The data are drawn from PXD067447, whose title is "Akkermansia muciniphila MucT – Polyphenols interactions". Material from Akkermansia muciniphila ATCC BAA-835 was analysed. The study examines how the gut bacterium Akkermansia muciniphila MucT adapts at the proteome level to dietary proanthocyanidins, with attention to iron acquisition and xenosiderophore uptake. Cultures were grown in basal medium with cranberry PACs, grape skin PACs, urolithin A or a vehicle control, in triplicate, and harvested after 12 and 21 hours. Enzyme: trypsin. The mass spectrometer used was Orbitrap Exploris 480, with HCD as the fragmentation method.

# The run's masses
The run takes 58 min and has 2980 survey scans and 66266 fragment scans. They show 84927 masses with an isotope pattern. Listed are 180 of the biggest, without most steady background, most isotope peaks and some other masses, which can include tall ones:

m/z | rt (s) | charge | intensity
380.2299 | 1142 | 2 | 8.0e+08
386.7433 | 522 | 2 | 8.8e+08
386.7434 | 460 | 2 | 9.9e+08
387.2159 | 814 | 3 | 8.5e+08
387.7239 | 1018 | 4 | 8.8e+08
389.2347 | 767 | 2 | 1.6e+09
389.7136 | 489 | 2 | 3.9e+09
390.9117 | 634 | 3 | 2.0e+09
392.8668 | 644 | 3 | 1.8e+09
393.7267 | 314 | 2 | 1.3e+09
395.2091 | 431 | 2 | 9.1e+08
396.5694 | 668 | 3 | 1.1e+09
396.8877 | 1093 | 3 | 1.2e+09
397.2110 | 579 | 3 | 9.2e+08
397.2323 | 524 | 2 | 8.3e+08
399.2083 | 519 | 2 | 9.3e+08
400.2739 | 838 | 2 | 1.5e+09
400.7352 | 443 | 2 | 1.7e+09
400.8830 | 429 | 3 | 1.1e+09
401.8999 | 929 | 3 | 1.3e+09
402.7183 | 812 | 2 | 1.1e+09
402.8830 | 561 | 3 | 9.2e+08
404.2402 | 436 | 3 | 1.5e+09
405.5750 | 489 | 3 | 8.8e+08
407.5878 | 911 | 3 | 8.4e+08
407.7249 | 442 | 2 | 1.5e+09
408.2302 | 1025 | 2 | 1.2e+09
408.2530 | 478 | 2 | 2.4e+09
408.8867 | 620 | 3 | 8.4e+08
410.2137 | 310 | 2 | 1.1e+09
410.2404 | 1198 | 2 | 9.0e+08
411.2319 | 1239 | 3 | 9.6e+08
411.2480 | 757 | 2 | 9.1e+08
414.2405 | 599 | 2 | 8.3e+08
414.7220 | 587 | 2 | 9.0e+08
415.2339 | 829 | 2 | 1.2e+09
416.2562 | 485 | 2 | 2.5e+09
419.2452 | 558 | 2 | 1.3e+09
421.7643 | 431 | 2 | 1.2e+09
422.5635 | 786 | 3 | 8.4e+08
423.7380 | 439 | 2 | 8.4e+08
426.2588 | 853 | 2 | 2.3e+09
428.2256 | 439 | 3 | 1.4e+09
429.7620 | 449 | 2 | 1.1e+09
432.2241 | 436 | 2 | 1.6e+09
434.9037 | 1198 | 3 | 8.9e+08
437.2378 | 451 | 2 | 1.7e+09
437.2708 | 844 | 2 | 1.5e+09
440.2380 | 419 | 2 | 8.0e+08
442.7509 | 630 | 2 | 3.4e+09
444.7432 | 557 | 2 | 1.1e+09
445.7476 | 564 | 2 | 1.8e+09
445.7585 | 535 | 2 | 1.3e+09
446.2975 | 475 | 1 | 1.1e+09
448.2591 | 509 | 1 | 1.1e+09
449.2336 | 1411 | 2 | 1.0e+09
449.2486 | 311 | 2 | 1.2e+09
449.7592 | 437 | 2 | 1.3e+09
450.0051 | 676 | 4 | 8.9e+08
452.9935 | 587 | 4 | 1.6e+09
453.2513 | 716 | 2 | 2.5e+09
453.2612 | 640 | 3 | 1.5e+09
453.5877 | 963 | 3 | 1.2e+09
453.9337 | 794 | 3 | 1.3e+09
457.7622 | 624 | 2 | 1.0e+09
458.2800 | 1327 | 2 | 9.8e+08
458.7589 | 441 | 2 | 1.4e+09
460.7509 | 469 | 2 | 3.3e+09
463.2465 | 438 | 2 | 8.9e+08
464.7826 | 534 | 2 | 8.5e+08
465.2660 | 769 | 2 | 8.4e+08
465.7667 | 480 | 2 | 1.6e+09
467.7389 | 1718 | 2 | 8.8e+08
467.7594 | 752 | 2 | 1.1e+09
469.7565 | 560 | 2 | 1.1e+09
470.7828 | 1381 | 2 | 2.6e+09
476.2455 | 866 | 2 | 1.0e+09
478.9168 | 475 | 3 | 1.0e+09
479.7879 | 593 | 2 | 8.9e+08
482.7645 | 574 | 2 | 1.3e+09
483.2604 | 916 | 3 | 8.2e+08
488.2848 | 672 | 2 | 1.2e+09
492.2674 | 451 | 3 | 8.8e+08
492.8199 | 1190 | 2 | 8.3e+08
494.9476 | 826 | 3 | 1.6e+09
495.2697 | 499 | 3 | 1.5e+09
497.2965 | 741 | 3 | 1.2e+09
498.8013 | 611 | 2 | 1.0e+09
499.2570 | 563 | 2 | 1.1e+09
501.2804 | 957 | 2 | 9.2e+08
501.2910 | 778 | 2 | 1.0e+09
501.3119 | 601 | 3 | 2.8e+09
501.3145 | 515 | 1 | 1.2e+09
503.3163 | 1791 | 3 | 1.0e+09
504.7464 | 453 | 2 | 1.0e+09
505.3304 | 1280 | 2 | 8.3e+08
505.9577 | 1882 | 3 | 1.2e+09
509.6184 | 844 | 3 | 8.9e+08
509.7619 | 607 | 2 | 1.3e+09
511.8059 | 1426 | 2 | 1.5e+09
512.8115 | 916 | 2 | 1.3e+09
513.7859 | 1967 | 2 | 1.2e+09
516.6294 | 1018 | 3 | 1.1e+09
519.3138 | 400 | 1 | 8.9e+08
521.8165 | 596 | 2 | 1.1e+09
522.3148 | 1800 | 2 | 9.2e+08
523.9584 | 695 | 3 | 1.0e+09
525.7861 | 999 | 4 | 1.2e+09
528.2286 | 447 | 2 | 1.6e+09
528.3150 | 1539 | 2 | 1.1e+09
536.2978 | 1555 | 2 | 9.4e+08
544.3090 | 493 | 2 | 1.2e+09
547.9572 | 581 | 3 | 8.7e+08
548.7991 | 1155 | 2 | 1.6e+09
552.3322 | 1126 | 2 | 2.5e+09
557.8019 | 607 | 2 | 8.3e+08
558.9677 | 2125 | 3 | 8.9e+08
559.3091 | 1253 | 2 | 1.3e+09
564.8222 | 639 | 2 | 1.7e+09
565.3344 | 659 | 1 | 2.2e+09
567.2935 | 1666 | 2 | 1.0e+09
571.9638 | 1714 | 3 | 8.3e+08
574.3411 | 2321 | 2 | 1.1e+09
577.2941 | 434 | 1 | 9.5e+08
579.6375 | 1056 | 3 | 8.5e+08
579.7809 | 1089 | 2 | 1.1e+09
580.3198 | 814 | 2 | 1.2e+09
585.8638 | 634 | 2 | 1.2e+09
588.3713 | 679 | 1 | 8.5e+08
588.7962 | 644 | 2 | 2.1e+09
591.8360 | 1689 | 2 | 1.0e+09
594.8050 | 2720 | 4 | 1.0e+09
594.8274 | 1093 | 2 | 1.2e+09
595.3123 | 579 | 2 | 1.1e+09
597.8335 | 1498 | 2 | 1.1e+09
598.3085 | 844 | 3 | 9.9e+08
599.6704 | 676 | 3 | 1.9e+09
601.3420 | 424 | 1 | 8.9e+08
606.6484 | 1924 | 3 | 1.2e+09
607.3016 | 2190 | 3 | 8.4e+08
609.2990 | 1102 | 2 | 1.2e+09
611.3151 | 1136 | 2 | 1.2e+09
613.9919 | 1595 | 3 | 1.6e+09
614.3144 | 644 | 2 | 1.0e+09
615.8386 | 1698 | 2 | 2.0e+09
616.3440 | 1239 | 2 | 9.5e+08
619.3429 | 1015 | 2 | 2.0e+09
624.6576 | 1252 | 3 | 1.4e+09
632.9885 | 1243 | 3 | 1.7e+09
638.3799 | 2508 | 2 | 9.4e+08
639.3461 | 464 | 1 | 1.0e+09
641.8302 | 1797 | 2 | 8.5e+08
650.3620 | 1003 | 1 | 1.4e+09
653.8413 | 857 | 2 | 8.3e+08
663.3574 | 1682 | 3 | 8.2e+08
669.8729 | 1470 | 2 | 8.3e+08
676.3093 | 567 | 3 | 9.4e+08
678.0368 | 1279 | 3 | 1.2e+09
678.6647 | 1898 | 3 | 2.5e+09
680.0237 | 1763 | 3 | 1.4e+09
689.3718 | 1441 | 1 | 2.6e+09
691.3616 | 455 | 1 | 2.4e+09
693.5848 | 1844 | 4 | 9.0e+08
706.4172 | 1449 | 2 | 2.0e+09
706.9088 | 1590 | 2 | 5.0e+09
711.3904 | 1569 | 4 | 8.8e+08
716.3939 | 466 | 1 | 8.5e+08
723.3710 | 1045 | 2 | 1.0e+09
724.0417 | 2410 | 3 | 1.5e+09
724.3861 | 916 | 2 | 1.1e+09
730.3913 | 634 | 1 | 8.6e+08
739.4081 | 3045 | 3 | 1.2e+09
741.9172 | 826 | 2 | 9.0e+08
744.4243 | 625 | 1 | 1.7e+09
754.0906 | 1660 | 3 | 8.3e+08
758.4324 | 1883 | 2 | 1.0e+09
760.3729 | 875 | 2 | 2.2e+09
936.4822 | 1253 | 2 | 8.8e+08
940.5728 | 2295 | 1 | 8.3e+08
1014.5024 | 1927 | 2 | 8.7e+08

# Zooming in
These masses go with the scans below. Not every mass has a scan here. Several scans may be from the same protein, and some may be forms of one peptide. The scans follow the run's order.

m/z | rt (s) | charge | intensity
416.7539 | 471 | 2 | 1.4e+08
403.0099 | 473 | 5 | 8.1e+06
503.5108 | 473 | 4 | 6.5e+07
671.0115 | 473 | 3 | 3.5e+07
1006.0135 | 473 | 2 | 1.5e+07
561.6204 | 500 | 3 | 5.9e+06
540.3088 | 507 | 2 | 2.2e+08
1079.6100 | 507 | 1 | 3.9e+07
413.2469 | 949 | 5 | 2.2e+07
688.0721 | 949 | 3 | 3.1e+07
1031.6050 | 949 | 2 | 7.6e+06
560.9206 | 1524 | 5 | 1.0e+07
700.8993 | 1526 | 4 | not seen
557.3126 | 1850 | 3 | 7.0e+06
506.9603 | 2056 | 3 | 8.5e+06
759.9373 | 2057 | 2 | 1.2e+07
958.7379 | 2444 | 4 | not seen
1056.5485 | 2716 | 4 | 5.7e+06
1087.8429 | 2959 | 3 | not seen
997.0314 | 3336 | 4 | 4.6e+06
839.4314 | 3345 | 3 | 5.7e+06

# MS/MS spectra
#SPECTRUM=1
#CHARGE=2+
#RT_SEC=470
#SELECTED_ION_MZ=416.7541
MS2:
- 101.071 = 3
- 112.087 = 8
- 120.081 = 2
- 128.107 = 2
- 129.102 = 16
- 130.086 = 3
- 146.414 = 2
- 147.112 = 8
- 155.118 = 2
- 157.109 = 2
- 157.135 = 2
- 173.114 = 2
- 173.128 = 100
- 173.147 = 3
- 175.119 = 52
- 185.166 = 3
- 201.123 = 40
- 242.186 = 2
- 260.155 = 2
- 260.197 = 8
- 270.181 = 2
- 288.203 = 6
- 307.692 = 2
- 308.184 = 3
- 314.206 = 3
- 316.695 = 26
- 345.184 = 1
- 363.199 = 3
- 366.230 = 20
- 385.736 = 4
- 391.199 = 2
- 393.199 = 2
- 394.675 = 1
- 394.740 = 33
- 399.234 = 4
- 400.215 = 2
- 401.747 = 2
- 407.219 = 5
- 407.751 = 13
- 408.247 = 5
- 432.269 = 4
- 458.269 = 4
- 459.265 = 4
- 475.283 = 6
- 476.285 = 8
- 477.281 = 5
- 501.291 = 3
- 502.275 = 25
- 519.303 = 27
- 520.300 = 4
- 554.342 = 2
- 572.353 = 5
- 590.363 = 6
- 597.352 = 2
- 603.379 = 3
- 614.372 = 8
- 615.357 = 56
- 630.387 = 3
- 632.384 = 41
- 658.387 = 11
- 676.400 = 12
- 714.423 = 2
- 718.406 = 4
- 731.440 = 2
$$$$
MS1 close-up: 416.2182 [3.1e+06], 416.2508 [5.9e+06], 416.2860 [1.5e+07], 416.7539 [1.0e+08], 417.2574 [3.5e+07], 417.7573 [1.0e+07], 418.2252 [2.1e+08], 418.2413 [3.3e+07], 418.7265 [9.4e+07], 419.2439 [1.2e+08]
Match: TVISTRR
Conf.: 0.99
Alternatives: nothing close
Source protein: Uncharacterized protein (Amuc_0464, B2UNJ0)
Interpreted peaks: 112.09 = immonium R-NH3; 157.11 = y1-H2O+; 173.13 = a2+; 175.12 = y1+; 201.12 = b2+; 260.16 = y4++; 307.69 = y5-H2O++; 308.18 = y5-NH3++; 314.21 = b3+; 316.70 = y5++; 366.23 = y6++; 407.75 = precursor-H2O++; 432.27 = y3+; 458.27 = internal ISTR; 501.29 = y4-H2O+; 502.28 = y4-NH3+; 519.30 = y4+; 614.37 = y5-H2O+; 615.36 = y5-NH3+; 632.38 = y5+; 658.39 = b6+; 714.42 = y6-NH3+

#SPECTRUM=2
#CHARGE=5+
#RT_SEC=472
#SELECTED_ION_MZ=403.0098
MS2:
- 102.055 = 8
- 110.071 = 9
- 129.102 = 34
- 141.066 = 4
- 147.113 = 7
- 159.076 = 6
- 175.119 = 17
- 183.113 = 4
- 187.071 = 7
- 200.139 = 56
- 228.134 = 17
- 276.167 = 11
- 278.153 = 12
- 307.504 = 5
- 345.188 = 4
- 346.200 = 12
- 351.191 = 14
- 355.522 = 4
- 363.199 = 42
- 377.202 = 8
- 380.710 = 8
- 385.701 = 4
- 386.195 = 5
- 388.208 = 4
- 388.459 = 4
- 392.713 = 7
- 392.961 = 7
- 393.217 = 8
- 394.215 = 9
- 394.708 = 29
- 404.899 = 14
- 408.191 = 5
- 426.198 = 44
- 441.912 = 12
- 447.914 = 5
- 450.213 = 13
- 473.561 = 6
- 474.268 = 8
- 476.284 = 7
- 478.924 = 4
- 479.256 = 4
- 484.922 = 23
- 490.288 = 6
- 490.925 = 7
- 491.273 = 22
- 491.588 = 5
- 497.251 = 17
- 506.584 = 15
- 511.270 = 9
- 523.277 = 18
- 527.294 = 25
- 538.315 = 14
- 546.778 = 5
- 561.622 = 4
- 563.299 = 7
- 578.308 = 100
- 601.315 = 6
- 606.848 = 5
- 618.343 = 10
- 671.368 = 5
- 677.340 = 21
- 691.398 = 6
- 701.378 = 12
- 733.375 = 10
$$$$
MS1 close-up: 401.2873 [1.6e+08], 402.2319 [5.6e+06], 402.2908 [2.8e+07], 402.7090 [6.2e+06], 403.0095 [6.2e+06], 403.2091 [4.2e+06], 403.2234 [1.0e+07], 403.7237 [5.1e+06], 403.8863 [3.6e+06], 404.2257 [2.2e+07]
Match: EAKDPEEHKDRTVISTR
Conf.: 0.99
Alternatives: nothing close
Source protein: Uncharacterized protein (Amuc_0464, B2UNJ0)
Interpreted peaks: 102.06 = a1+; 110.07 = immonium H; 175.12 = y1+; 276.17 = y2+; 345.19 = y3-H2O+; 363.20 = y3+; 404.90 = y10+++; 426.20 = b4-H2O+; 447.91 = y11+++; 474.27 = y8++; 476.28 = y4+; 490.93 = y12+++; 523.28 = y13+++; 538.32 = y9++; 561.62 = y14+++; 606.85 = y10++; 671.37 = y11++
Another precursor seems to contribute: ADQITEK [z=2] - 147.11 = y1+; 187.07 = b2+; 377.20 = y3+; 490.29 = y4+; 618.34 = y5+; 733.38 = y6+

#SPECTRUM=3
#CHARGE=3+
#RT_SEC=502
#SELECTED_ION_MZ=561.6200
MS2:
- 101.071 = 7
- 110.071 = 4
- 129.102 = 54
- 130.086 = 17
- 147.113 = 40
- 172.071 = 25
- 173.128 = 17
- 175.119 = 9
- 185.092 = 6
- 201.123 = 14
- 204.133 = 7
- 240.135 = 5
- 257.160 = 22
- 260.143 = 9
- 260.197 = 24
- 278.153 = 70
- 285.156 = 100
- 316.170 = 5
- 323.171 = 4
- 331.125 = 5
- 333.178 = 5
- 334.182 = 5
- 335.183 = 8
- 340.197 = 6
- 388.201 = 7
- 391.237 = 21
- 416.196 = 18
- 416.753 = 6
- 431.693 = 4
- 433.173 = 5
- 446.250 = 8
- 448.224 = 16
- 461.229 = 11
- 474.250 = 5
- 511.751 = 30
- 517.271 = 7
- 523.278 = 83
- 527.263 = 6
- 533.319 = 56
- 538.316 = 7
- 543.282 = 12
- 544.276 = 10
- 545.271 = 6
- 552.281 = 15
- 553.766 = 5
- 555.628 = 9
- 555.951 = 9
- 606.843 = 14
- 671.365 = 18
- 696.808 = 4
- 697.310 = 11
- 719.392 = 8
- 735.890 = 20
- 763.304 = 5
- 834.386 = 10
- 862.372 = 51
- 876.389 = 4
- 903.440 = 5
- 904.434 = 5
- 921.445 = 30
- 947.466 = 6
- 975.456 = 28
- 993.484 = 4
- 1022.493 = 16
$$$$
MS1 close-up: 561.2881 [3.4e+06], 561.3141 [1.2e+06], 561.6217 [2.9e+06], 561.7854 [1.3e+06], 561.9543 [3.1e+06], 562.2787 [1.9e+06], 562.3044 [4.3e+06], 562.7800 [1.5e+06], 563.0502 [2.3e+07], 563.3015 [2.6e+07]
Compared with scan 2, the neutral mass is about 328.17 Da lighter. Shared peaks include that scan's y1+, y9++, y10++, y11++ and y13+++.
Match: DPEEHKDRTVISTR
Conf.: 0.90
Alternatives: nothing close
Source protein: Uncharacterized protein (Amuc_0464, B2UNJ0)
Interpreted peaks: 110.07 = immonium H; 175.12 = y1+; 185.09 = a2+; 416.75 = y7++; 523.28 = y13+++; 538.32 = y9++; 555.95 = precursor-NH3+++; 606.84 = y10++; 671.37 = y11++; 735.89 = y12++

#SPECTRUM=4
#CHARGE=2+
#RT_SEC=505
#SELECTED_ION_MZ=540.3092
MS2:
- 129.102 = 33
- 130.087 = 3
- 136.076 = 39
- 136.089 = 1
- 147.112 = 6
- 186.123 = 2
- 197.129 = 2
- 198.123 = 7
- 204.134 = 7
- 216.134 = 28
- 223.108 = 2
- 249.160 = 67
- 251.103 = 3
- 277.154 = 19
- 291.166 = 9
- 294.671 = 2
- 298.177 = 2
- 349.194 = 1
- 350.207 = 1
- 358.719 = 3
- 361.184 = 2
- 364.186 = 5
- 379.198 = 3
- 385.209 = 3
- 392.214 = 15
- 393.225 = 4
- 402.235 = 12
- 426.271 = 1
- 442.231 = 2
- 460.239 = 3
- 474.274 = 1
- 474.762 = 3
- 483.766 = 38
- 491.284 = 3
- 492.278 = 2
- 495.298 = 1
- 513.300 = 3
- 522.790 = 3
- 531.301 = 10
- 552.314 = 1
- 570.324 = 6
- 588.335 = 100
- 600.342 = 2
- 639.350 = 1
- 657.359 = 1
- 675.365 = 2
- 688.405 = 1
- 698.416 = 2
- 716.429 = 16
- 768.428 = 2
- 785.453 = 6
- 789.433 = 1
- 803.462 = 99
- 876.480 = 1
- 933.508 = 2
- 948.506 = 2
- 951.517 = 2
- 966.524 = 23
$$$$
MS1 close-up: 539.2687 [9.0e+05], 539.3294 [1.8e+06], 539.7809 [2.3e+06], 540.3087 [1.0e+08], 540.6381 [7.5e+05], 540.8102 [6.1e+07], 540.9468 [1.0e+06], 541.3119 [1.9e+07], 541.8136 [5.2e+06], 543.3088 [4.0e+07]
Match: LYSKPVTSGK
Conf.: 0.99
Alternatives: nothing close
Source protein: Uncharacterized protein (Amuc_0464, B2UNJ0)
Interpreted peaks: 129.10 = y1-H2O+; 130.09 = y1-NH3+; 136.08 = immonium Y; 147.11 = y1+; 186.12 = y2-H2O+; 197.13 = internal PV; 198.12 = internal SK-H2O; 204.13 = y2+; 216.13 = internal SK; 223.11 = internal YS-CO; 249.16 = a2+; 251.10 = internal YS; 277.15 = b2+; 291.17 = y3+; 294.67 = y6++; 298.18 = internal PVT; 350.21 = y7-NH3++; 358.72 = y7++; 361.18 = internal YSK-H2O; 364.19 = b3+; 379.20 = internal YSK; 385.21 = internal PVTS; 392.21 = y4+; 393.23 = y8-H2O++; 402.24 = y8++; 426.27 = internal KPVT; 442.23 = internal PVTSG; 474.27 = b4-H2O+; 474.76 = y9-H2O++; 483.77 = y9++; 491.28 = y5+; 492.28 = b4+; 531.30 = precursor-H2O++; 570.32 = y6-H2O+; 588.34 = y6+; 688.41 = b6+; 698.42 = y7-H2O+; 716.43 = y7+; 785.45 = y8-H2O+; 803.46 = y8+; 876.48 = b8+; 933.51 = b9+; 948.51 = y9-H2O+; 966.52 = y9+

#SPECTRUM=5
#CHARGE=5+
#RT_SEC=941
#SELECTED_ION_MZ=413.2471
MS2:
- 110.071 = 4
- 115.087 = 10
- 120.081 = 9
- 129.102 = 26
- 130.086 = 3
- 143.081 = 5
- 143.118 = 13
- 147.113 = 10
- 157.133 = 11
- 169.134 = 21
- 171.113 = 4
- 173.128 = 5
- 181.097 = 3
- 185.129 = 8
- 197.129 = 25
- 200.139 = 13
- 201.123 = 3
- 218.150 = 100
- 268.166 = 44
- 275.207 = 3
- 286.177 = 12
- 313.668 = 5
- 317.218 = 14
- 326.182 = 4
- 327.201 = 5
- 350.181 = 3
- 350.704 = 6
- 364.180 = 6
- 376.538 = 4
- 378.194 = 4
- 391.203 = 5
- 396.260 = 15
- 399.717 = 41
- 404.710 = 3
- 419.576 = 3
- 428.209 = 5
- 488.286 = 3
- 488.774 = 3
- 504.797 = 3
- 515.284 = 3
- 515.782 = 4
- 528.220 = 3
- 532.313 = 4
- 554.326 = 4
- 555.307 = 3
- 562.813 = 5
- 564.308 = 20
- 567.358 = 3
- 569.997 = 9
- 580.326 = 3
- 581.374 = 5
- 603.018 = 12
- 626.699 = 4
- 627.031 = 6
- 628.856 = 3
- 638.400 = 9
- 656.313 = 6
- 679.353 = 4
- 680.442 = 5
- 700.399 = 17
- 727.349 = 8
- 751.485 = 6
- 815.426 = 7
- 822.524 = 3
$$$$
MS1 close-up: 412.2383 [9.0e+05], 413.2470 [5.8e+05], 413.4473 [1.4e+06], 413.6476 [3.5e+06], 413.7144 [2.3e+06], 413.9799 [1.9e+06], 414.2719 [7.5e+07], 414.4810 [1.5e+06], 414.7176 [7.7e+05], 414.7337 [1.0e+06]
Match: LAAVTRPLLPSKDPAQEKK
Conf.: 0.99
Alternatives: nothing close
Source protein: Uncharacterized protein (Amuc_0464, B2UNJ0)
Interpreted peaks: 129.10 = y1-H2O+; 130.09 = y1-NH3+; 147.11 = y1+; 157.13 = a2+; 185.13 = b2+; 275.21 = y2+; 350.70 = y6++; 376.54 = y10+++; 515.28 = y4-NH3+; 515.78 = y9++; 532.31 = y4+; 555.31 = y10-H2O++; 564.31 = y10++; 570.00 = y15+++; 603.02 = y16+++; 626.70 = y17+++; 627.03 = y17+++ isotope; 700.40 = y6+; 815.43 = y7+; 822.52 = b8+

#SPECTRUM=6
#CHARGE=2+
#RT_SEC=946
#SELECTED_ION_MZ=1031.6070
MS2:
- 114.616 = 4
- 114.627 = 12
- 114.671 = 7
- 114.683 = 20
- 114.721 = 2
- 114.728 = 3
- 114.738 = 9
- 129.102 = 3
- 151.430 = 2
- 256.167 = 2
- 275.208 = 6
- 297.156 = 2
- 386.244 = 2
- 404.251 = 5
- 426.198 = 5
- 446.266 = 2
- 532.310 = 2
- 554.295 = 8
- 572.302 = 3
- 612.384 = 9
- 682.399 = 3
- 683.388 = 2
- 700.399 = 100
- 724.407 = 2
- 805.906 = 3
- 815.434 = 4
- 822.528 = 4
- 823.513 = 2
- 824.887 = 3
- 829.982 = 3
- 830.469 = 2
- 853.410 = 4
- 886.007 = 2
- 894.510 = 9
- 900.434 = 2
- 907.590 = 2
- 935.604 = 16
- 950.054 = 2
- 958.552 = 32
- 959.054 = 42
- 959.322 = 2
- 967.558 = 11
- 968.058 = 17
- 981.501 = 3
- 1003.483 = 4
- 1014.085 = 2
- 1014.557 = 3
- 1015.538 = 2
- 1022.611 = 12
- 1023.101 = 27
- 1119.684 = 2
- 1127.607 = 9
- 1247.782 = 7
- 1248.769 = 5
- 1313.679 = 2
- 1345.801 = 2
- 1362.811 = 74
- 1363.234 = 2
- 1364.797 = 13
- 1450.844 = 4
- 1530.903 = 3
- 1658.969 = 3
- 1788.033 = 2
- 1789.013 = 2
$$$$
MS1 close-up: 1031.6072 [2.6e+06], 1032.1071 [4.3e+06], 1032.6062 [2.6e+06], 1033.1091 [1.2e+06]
The same neutral mass as scan 5, in a different charge state and at about the same time. Recurring here: that scan's b8+, y2+, y4+, y6+ and y7+.
Match: LAAVTRPLLPSKDPAQEKK
Conf.: 0.99
Alternatives: nothing close
Source protein: Uncharacterized protein (Amuc_0464, B2UNJ0)
Interpreted peaks: 129.10 = y1-H2O+; 256.17 = b3+; 275.21 = y2+; 297.16 = internal PAQ; 386.24 = y3-H2O+; 404.25 = y3+; 426.20 = internal PAQE; 532.31 = y4+; 554.30 = internal PAQEK; 612.38 = b6+; 682.40 = y6-H2O+; 700.40 = y6+; 815.43 = y7+; 822.53 = b8+; 829.98 = b16++; 894.51 = b17++; 935.60 = b9+; 950.05 = b18-NH3++; 958.55 = b18++; 959.05 = b18++ isotope; 1022.61 = precursor-H2O++; 1023.10 = precursor-NH3++; 1119.68 = b11+; 1127.61 = y10+; 1247.78 = b12+; 1345.80 = b13-NH3+; 1362.81 = b13+; 1450.84 = y13+; 1530.90 = b15+; 1658.97 = b16+; 1789.01 = y16-H2O+

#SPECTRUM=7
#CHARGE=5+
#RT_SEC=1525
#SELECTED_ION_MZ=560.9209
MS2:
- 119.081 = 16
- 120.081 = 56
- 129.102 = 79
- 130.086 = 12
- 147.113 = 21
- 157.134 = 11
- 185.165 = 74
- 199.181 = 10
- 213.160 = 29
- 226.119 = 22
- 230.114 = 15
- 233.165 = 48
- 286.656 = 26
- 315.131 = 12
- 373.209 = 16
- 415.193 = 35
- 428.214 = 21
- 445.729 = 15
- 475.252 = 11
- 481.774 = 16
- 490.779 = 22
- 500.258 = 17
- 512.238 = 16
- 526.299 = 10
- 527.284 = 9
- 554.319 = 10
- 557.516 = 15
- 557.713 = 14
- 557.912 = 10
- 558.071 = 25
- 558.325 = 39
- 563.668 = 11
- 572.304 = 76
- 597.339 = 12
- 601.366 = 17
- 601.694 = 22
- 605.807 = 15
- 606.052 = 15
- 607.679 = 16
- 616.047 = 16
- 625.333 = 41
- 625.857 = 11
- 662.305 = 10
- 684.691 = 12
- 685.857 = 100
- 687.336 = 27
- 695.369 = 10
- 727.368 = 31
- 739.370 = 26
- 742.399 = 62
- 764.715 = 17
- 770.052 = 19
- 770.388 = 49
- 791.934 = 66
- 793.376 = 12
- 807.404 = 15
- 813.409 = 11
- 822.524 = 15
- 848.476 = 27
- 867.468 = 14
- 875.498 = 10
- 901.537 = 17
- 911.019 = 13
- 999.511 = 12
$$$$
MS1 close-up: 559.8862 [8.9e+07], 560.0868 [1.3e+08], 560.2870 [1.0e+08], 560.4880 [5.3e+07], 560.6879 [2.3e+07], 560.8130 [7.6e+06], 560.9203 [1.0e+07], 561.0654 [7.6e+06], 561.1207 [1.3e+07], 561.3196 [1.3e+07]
Match: REEPINKLAAVTRPLLPSKDPAQEK
Conf.: 0.99
Alternatives: nothing close
Source protein: Uncharacterized protein (Amuc_0464, B2UNJ0)
Interpreted peaks: 129.10 = y1-H2O+; 130.09 = y1-NH3+; 147.11 = y1+; 286.66 = y5++; 415.19 = b3+; 428.21 = internal PSKD; 475.25 = y4+; 481.77 = b8-H2O++; 490.78 = b8++; 500.26 = y9++; 526.30 = b9++; 557.52 = precursor-NH3^5; 557.71 = precursor-NH3^5 isotope; 557.91 = precursor-NH3^5 2nd isotope; 563.67 = b15+++; 572.30 = y5+; 597.34 = a5+; 601.37 = b16+++; 607.68 = y17+++; 625.33 = b5+; 687.34 = y6+; 739.37 = b6+; 867.47 = b7+; 875.50 = y16++; 901.54 = b16++; 911.02 = y17++; 999.51 = y9+

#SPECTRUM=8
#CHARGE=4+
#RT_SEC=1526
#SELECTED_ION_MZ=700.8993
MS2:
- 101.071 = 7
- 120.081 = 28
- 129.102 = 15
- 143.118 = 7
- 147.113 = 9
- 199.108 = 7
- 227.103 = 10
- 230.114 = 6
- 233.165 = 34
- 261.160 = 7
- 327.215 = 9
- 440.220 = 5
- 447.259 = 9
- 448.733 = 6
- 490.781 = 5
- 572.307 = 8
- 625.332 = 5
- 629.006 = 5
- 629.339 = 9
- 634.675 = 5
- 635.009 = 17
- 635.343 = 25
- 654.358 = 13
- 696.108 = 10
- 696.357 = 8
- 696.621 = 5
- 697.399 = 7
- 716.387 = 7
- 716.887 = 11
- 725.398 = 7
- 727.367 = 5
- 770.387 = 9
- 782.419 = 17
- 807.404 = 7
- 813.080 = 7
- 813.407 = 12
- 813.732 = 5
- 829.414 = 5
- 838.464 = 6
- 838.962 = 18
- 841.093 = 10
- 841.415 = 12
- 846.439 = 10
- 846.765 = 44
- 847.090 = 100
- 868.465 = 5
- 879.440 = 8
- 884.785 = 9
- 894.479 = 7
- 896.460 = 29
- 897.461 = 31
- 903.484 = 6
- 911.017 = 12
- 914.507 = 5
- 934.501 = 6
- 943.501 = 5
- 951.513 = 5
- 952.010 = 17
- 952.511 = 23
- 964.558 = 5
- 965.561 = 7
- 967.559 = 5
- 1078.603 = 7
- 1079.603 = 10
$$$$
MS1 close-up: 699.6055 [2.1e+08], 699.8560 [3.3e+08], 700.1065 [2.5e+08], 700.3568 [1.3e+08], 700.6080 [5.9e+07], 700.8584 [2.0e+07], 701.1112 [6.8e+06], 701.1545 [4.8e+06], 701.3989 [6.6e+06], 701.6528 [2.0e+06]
Same neutral mass as scan 7, at another charge and at about the same time. Recurring here: that scan's b5+, b8++, y1+, y5+ and y17++.
Match: REEPINKLAAVTRPLLPSKDPAQEK
Conf.: 0.60
Alternatives: nothing close
Source protein: Uncharacterized protein (Amuc_0464, B2UNJ0), if the peptide is right
Interpreted peaks: 101.07 = immonium Q; 129.10 = y1-H2O+; 147.11 = y1+; 490.78 = b8++; 572.31 = y5+; 625.33 = b5+; 911.02 = y17++; 967.56 = y18++
Another precursor seems to contribute: AVRPTEQNPEGGIQEINGPIHISNVK [z=4] - 327.22 = b3+; 447.26 = y4+; 654.36 = b6+; 697.40 = y6+; 782.42 = b7+; 896.46 = b8+; 964.56 = y9+; 1078.60 = y10+

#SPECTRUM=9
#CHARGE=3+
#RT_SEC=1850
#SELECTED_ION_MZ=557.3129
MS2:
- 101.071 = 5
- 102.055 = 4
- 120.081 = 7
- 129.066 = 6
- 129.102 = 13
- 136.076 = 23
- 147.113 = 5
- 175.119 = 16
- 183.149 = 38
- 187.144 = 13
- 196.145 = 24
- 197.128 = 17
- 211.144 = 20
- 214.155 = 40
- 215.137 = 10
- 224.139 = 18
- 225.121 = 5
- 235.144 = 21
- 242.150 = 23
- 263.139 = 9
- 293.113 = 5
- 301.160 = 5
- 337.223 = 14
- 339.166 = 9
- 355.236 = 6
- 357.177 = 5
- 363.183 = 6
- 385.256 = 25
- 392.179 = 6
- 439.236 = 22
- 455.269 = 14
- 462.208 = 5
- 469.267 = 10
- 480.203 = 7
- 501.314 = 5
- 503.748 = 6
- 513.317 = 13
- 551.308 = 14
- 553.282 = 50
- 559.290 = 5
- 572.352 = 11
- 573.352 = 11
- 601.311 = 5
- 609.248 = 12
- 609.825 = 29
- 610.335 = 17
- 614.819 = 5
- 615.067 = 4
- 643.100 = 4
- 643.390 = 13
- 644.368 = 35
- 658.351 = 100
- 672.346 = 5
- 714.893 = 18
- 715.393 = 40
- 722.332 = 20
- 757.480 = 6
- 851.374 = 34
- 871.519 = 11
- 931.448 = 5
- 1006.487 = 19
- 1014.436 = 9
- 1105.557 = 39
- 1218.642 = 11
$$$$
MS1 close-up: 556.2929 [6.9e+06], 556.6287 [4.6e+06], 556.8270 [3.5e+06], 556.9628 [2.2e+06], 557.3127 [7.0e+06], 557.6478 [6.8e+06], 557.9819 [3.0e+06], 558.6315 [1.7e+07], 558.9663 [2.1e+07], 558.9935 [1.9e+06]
Match: QILPIVN[Ammonia-loss]GHAMQPLR
Conf.: 0.70
Alternatives: nothing close
Source protein: Uncharacterized protein (Amuc_0464, B2UNJ0), if the peptide is right
Interpreted peaks: 101.07 = a1+; 175.12 = y1+; 183.15 = internal LP-CO; 211.14 = internal LP; 214.16 = a2+; 224.14 = b2-H2O+; 225.12 = b2-NH3+; 242.15 = b2+; 337.22 = b3-H2O+; 355.24 = b3+; 385.26 = y3+; 439.24 = y12+++; 469.27 = b9-H2O++; 503.75 = y9++; 513.32 = y4+; 551.31 = precursor-H2O+++; 553.28 = y10++; 601.31 = y11-NH3++; 609.83 = y11++; 658.35 = y12++; 714.89 = y13++; 715.39 = y6+; 1006.49 = y9+; 1105.56 = y10+; 1218.64 = y11+

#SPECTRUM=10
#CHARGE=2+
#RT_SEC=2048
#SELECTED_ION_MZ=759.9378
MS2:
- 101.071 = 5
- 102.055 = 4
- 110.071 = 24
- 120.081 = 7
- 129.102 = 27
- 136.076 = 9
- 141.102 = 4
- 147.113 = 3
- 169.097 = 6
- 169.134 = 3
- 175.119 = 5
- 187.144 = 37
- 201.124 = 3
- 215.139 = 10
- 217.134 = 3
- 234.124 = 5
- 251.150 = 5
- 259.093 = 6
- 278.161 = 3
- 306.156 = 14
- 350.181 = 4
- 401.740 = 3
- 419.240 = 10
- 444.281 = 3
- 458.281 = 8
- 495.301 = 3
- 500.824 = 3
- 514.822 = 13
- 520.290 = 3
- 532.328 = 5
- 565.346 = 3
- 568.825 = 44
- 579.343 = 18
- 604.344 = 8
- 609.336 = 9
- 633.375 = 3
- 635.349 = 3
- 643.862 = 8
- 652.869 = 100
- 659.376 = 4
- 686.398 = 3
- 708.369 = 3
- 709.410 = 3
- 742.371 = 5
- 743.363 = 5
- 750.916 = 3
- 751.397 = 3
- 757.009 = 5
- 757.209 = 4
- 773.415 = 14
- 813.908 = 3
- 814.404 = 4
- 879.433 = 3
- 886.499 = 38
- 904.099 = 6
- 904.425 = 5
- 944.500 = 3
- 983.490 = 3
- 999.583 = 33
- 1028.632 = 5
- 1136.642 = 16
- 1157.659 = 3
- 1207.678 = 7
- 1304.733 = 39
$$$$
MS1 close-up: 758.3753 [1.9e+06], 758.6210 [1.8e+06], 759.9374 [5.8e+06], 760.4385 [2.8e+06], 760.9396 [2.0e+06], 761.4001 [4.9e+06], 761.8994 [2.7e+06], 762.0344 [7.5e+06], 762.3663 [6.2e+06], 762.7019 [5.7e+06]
Match: TIPAHLINRLLEE
Conf.: 0.99
Alternatives: nothing close
Source protein: biotin--[biotin carboxyl-carrier protein] ligase (Amuc_0205, B2UMA0)
Interpreted peaks: 102.06 = immonium E; 110.07 = immonium H; 141.10 = internal PA-CO; 169.10 = internal PA; 187.14 = a2+; 215.14 = b2+; 251.15 = internal HL; 259.09 = y2-H2O+; 306.16 = internal PAH; 419.24 = internal IPAH; 520.29 = b5+; 532.33 = internal PAHLI; 565.35 = b10++; 568.83 = y9++; 604.34 = y10++; 633.38 = b6+; 643.86 = y11-H2O++; 652.87 = y11++; 659.38 = y5+; 709.41 = y12++; 773.42 = y6+; 886.50 = y7+; 999.58 = y8+; 1136.64 = y9+; 1207.68 = y10+; 1304.73 = y11+

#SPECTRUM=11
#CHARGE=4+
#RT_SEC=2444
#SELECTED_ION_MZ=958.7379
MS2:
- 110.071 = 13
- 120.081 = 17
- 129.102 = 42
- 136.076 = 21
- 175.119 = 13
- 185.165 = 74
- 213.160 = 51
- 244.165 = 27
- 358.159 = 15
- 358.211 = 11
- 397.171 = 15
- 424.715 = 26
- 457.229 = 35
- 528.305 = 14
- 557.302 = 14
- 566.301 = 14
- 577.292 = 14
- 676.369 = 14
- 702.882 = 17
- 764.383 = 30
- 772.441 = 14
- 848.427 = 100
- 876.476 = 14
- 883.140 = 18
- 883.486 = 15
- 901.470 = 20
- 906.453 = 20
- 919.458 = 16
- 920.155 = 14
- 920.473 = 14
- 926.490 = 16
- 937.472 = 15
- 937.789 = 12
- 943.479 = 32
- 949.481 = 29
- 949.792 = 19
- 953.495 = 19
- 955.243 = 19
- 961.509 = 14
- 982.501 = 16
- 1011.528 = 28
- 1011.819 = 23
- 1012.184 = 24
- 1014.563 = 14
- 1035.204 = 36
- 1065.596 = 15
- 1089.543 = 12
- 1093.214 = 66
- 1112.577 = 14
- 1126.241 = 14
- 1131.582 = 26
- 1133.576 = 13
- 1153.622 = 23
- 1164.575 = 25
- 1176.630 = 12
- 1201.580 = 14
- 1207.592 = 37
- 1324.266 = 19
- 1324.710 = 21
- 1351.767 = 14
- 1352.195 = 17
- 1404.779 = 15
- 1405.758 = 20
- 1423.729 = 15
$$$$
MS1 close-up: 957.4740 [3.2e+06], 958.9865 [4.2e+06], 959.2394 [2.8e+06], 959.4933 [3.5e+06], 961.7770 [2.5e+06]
Match: not identified

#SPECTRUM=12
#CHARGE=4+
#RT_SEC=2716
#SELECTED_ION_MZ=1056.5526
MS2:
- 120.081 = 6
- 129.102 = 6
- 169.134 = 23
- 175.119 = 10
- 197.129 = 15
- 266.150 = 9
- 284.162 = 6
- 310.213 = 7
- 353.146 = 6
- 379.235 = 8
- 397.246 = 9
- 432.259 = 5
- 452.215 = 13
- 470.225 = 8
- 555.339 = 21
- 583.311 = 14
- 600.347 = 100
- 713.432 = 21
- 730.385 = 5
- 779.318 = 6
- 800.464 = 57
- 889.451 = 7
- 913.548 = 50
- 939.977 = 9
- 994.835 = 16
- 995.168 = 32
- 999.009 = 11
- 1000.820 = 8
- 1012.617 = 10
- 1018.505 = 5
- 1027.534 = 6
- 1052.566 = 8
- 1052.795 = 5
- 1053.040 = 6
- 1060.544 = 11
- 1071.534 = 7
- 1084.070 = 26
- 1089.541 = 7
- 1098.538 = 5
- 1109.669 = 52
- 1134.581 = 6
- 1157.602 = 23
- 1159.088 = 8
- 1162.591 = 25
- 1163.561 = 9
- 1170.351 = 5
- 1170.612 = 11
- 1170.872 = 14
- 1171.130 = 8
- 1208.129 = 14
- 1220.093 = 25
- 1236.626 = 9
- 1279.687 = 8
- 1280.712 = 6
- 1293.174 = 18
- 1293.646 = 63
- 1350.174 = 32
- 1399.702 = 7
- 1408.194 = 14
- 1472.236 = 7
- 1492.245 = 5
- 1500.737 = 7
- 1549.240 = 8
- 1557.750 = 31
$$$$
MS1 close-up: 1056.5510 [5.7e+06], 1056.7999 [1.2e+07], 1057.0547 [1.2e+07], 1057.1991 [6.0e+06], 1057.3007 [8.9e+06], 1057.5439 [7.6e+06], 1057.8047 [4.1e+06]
Match: AWAGERPVSILTDDETVRGIFTGIDDQGNPVLSLPAGTVR
Conf.: 0.90
Alternatives: nothing close
Source protein: biotin--[biotin carboxyl-carrier protein] ligase (Amuc_0205, B2UMA0)
Interpreted peaks: 120.08 = immonium F; 169.13 = internal PV-CO; 175.12 = y1+; 197.13 = internal PV; 266.15 = internal PVS-H2O; 284.16 = internal PVS; 310.21 = internal PVL; 397.25 = internal PVSI; 432.26 = y4+; 555.34 = y11++; 583.31 = y6-NH3+; 600.35 = y6+; 713.43 = y7+; 800.46 = y8+; 913.55 = y9+; 999.01 = b18++; 1000.82 = b28+++; 1012.62 = y10+; 1018.51 = b19-H2O++; 1027.53 = b19++; 1084.07 = b20++; 1109.67 = y11+; 1157.60 = b21++; 1208.13 = b22++; 1236.63 = b23++; 1280.71 = y13+; 1293.17 = b24++; 1399.70 = b26-NH3++; 1408.19 = b26++; 1472.24 = b27++; 1492.25 = b28-NH3++; 1500.74 = b28++; 1549.24 = b29-NH3++; 1557.75 = b29++

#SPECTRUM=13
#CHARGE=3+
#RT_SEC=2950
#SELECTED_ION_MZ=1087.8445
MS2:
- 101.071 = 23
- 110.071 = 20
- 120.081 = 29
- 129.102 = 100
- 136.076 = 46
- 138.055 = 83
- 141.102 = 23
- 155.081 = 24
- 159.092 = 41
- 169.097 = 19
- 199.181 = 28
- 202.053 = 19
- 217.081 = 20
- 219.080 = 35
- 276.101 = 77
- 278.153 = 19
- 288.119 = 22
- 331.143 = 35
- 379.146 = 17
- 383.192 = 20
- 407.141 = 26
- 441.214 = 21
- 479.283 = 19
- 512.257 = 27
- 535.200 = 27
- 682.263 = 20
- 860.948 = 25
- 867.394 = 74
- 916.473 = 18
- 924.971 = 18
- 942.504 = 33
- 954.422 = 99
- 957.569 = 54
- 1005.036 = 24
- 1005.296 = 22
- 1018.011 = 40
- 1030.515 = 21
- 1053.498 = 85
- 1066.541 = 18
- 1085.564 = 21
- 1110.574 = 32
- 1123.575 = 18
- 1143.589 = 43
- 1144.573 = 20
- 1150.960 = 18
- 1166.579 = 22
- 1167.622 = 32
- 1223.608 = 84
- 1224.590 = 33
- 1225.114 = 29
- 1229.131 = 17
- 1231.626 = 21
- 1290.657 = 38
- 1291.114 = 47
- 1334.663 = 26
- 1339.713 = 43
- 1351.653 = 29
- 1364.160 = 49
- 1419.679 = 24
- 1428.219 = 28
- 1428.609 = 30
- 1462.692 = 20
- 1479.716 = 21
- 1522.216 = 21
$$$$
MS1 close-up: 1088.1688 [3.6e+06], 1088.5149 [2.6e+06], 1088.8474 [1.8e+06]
Match: no peptide assigned

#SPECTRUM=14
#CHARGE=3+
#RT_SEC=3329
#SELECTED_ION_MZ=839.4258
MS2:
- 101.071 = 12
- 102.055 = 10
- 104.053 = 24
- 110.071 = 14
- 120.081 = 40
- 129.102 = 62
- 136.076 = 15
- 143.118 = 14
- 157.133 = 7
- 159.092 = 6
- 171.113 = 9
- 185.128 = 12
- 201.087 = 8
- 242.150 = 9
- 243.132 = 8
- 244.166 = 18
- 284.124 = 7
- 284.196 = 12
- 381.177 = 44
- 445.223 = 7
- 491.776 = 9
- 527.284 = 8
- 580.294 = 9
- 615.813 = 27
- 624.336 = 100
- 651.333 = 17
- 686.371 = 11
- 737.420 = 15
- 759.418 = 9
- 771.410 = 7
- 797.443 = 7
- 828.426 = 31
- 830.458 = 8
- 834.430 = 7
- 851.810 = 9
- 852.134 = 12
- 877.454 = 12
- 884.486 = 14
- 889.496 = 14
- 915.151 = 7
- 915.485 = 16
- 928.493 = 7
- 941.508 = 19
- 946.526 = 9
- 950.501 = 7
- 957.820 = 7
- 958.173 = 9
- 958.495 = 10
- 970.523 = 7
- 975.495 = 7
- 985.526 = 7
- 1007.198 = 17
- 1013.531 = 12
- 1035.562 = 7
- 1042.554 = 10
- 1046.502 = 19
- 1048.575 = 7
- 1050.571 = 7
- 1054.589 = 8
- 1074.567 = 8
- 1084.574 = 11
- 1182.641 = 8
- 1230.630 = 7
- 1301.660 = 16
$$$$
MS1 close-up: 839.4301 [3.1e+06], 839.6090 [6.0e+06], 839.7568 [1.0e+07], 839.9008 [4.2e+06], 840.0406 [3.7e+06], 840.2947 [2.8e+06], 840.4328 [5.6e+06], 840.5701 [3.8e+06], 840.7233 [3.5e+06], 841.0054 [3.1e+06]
Match: LAVMGGFSPADLAAMAEFIPPADPK
Conf.: 0.99
Alternatives: nothing close
Source protein: Uncharacterized protein (Amuc_0464, B2UNJ0)
Interpreted peaks: 102.06 = immonium E; 104.05 = immonium M; 120.08 = immonium F; 129.10 = y1-H2O+; 157.13 = a2+; 185.13 = b2+; 244.17 = y2+; 284.12 = internal PAD; 284.20 = b3+; 381.18 = internal PPAD; 527.28 = y5+; 624.34 = y6+; 737.42 = y7+; 877.45 = y17++; 884.49 = y8+; 1013.53 = y9+; 1046.50 = b11+; 1084.57 = y10+; 1230.63 = b13+; 1301.66 = b14+

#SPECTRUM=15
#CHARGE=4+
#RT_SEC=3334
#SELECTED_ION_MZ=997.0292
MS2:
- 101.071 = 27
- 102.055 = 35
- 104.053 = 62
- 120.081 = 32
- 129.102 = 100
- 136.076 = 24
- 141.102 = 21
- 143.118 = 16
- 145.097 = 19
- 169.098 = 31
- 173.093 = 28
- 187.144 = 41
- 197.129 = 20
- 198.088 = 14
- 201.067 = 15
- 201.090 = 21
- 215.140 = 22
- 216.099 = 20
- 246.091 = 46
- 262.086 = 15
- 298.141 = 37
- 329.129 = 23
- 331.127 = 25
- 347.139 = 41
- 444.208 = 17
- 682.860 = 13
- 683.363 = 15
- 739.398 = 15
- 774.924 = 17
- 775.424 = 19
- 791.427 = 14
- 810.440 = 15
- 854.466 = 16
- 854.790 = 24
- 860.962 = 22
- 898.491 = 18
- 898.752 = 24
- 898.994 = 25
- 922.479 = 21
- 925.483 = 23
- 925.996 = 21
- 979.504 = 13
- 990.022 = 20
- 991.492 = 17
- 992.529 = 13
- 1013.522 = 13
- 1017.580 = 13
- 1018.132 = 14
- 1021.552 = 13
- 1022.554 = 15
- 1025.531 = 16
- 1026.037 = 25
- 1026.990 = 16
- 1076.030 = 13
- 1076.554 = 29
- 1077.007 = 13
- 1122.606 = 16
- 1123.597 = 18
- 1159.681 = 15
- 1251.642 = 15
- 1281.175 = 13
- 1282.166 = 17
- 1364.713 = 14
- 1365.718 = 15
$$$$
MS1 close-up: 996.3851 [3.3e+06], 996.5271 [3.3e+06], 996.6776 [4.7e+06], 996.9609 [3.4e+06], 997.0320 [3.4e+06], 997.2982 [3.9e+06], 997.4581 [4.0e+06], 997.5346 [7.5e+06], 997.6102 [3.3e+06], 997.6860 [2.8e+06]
Match: no confident match

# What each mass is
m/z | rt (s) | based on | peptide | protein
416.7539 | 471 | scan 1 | TVISTRR | Uncharacterized protein (B2UNJ0)
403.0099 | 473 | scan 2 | EAKDPEEHKDRTVISTR | Uncharacterized protein (B2UNJ0)
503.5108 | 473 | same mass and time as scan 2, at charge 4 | EAKDPEEHKDRTVISTR | Uncharacterized protein (B2UNJ0)
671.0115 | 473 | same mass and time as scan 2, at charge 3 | EAKDPEEHKDRTVISTR | Uncharacterized protein (B2UNJ0)
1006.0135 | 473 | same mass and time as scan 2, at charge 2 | EAKDPEEHKDRTVISTR | Uncharacterized protein (B2UNJ0)
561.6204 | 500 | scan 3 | DPEEHKDRTVISTR | Uncharacterized protein (B2UNJ0)
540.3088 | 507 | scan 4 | LYSKPVTSGK | Uncharacterized protein (B2UNJ0)
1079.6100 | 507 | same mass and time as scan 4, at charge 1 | LYSKPVTSGK | Uncharacterized protein (B2UNJ0)
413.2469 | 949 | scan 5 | LAAVTRPLLPSKDPAQEKK | Uncharacterized protein (B2UNJ0)
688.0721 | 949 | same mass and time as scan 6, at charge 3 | LAAVTRPLLPSKDPAQEKK | Uncharacterized protein (B2UNJ0)
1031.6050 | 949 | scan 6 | LAAVTRPLLPSKDPAQEKK | Uncharacterized protein (B2UNJ0)
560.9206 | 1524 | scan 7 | REEPINKLAAVTRPLLPSKDPAQEK | Uncharacterized protein (B2UNJ0)
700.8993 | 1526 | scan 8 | REEPINKLAAVTRPLLPSKDPAQEK (uncertain) | Uncharacterized protein (B2UNJ0), if the peptide is right
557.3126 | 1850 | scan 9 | QILPIVN[Ammonia-loss]GHAMQPLR (uncertain) | Uncharacterized protein (B2UNJ0), if the peptide is right
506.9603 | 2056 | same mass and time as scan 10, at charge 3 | TIPAHLINRLLEE | biotin--[biotin carboxyl-carrier protein] ligase (B2UMA0)
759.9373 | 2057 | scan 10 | TIPAHLINRLLEE | biotin--[biotin carboxyl-carrier protein] ligase (B2UMA0)
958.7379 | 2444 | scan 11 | unknown | -
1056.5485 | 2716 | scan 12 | AWAGERPVSILTDDETVRGIFTGIDDQGNPVLSLPAGTVR | biotin--[biotin carboxyl-carrier protein] ligase (B2UMA0)
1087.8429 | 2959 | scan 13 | unknown | -
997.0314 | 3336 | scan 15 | unknown | -
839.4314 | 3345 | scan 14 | LAVMGGFSPADLAAMAEFIPPADPK | Uncharacterized protein (B2UNJ0)

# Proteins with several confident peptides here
- Scans 1, 2, 3, 4, 5, 6, 7 and 14: 7 peptides of Uncharacterized protein (Amuc_0464, B2UNJ0). These scans cover residues 128-206 of its 209 residues. Scans 8 and 9 may belong here too.
- Scans 10 and 12: 2 peptides of biotin--[biotin carboxyl-carrier protein] ligase (Amuc_0205, B2UMA0). These scans cover residues 207-259 of its 259 residues.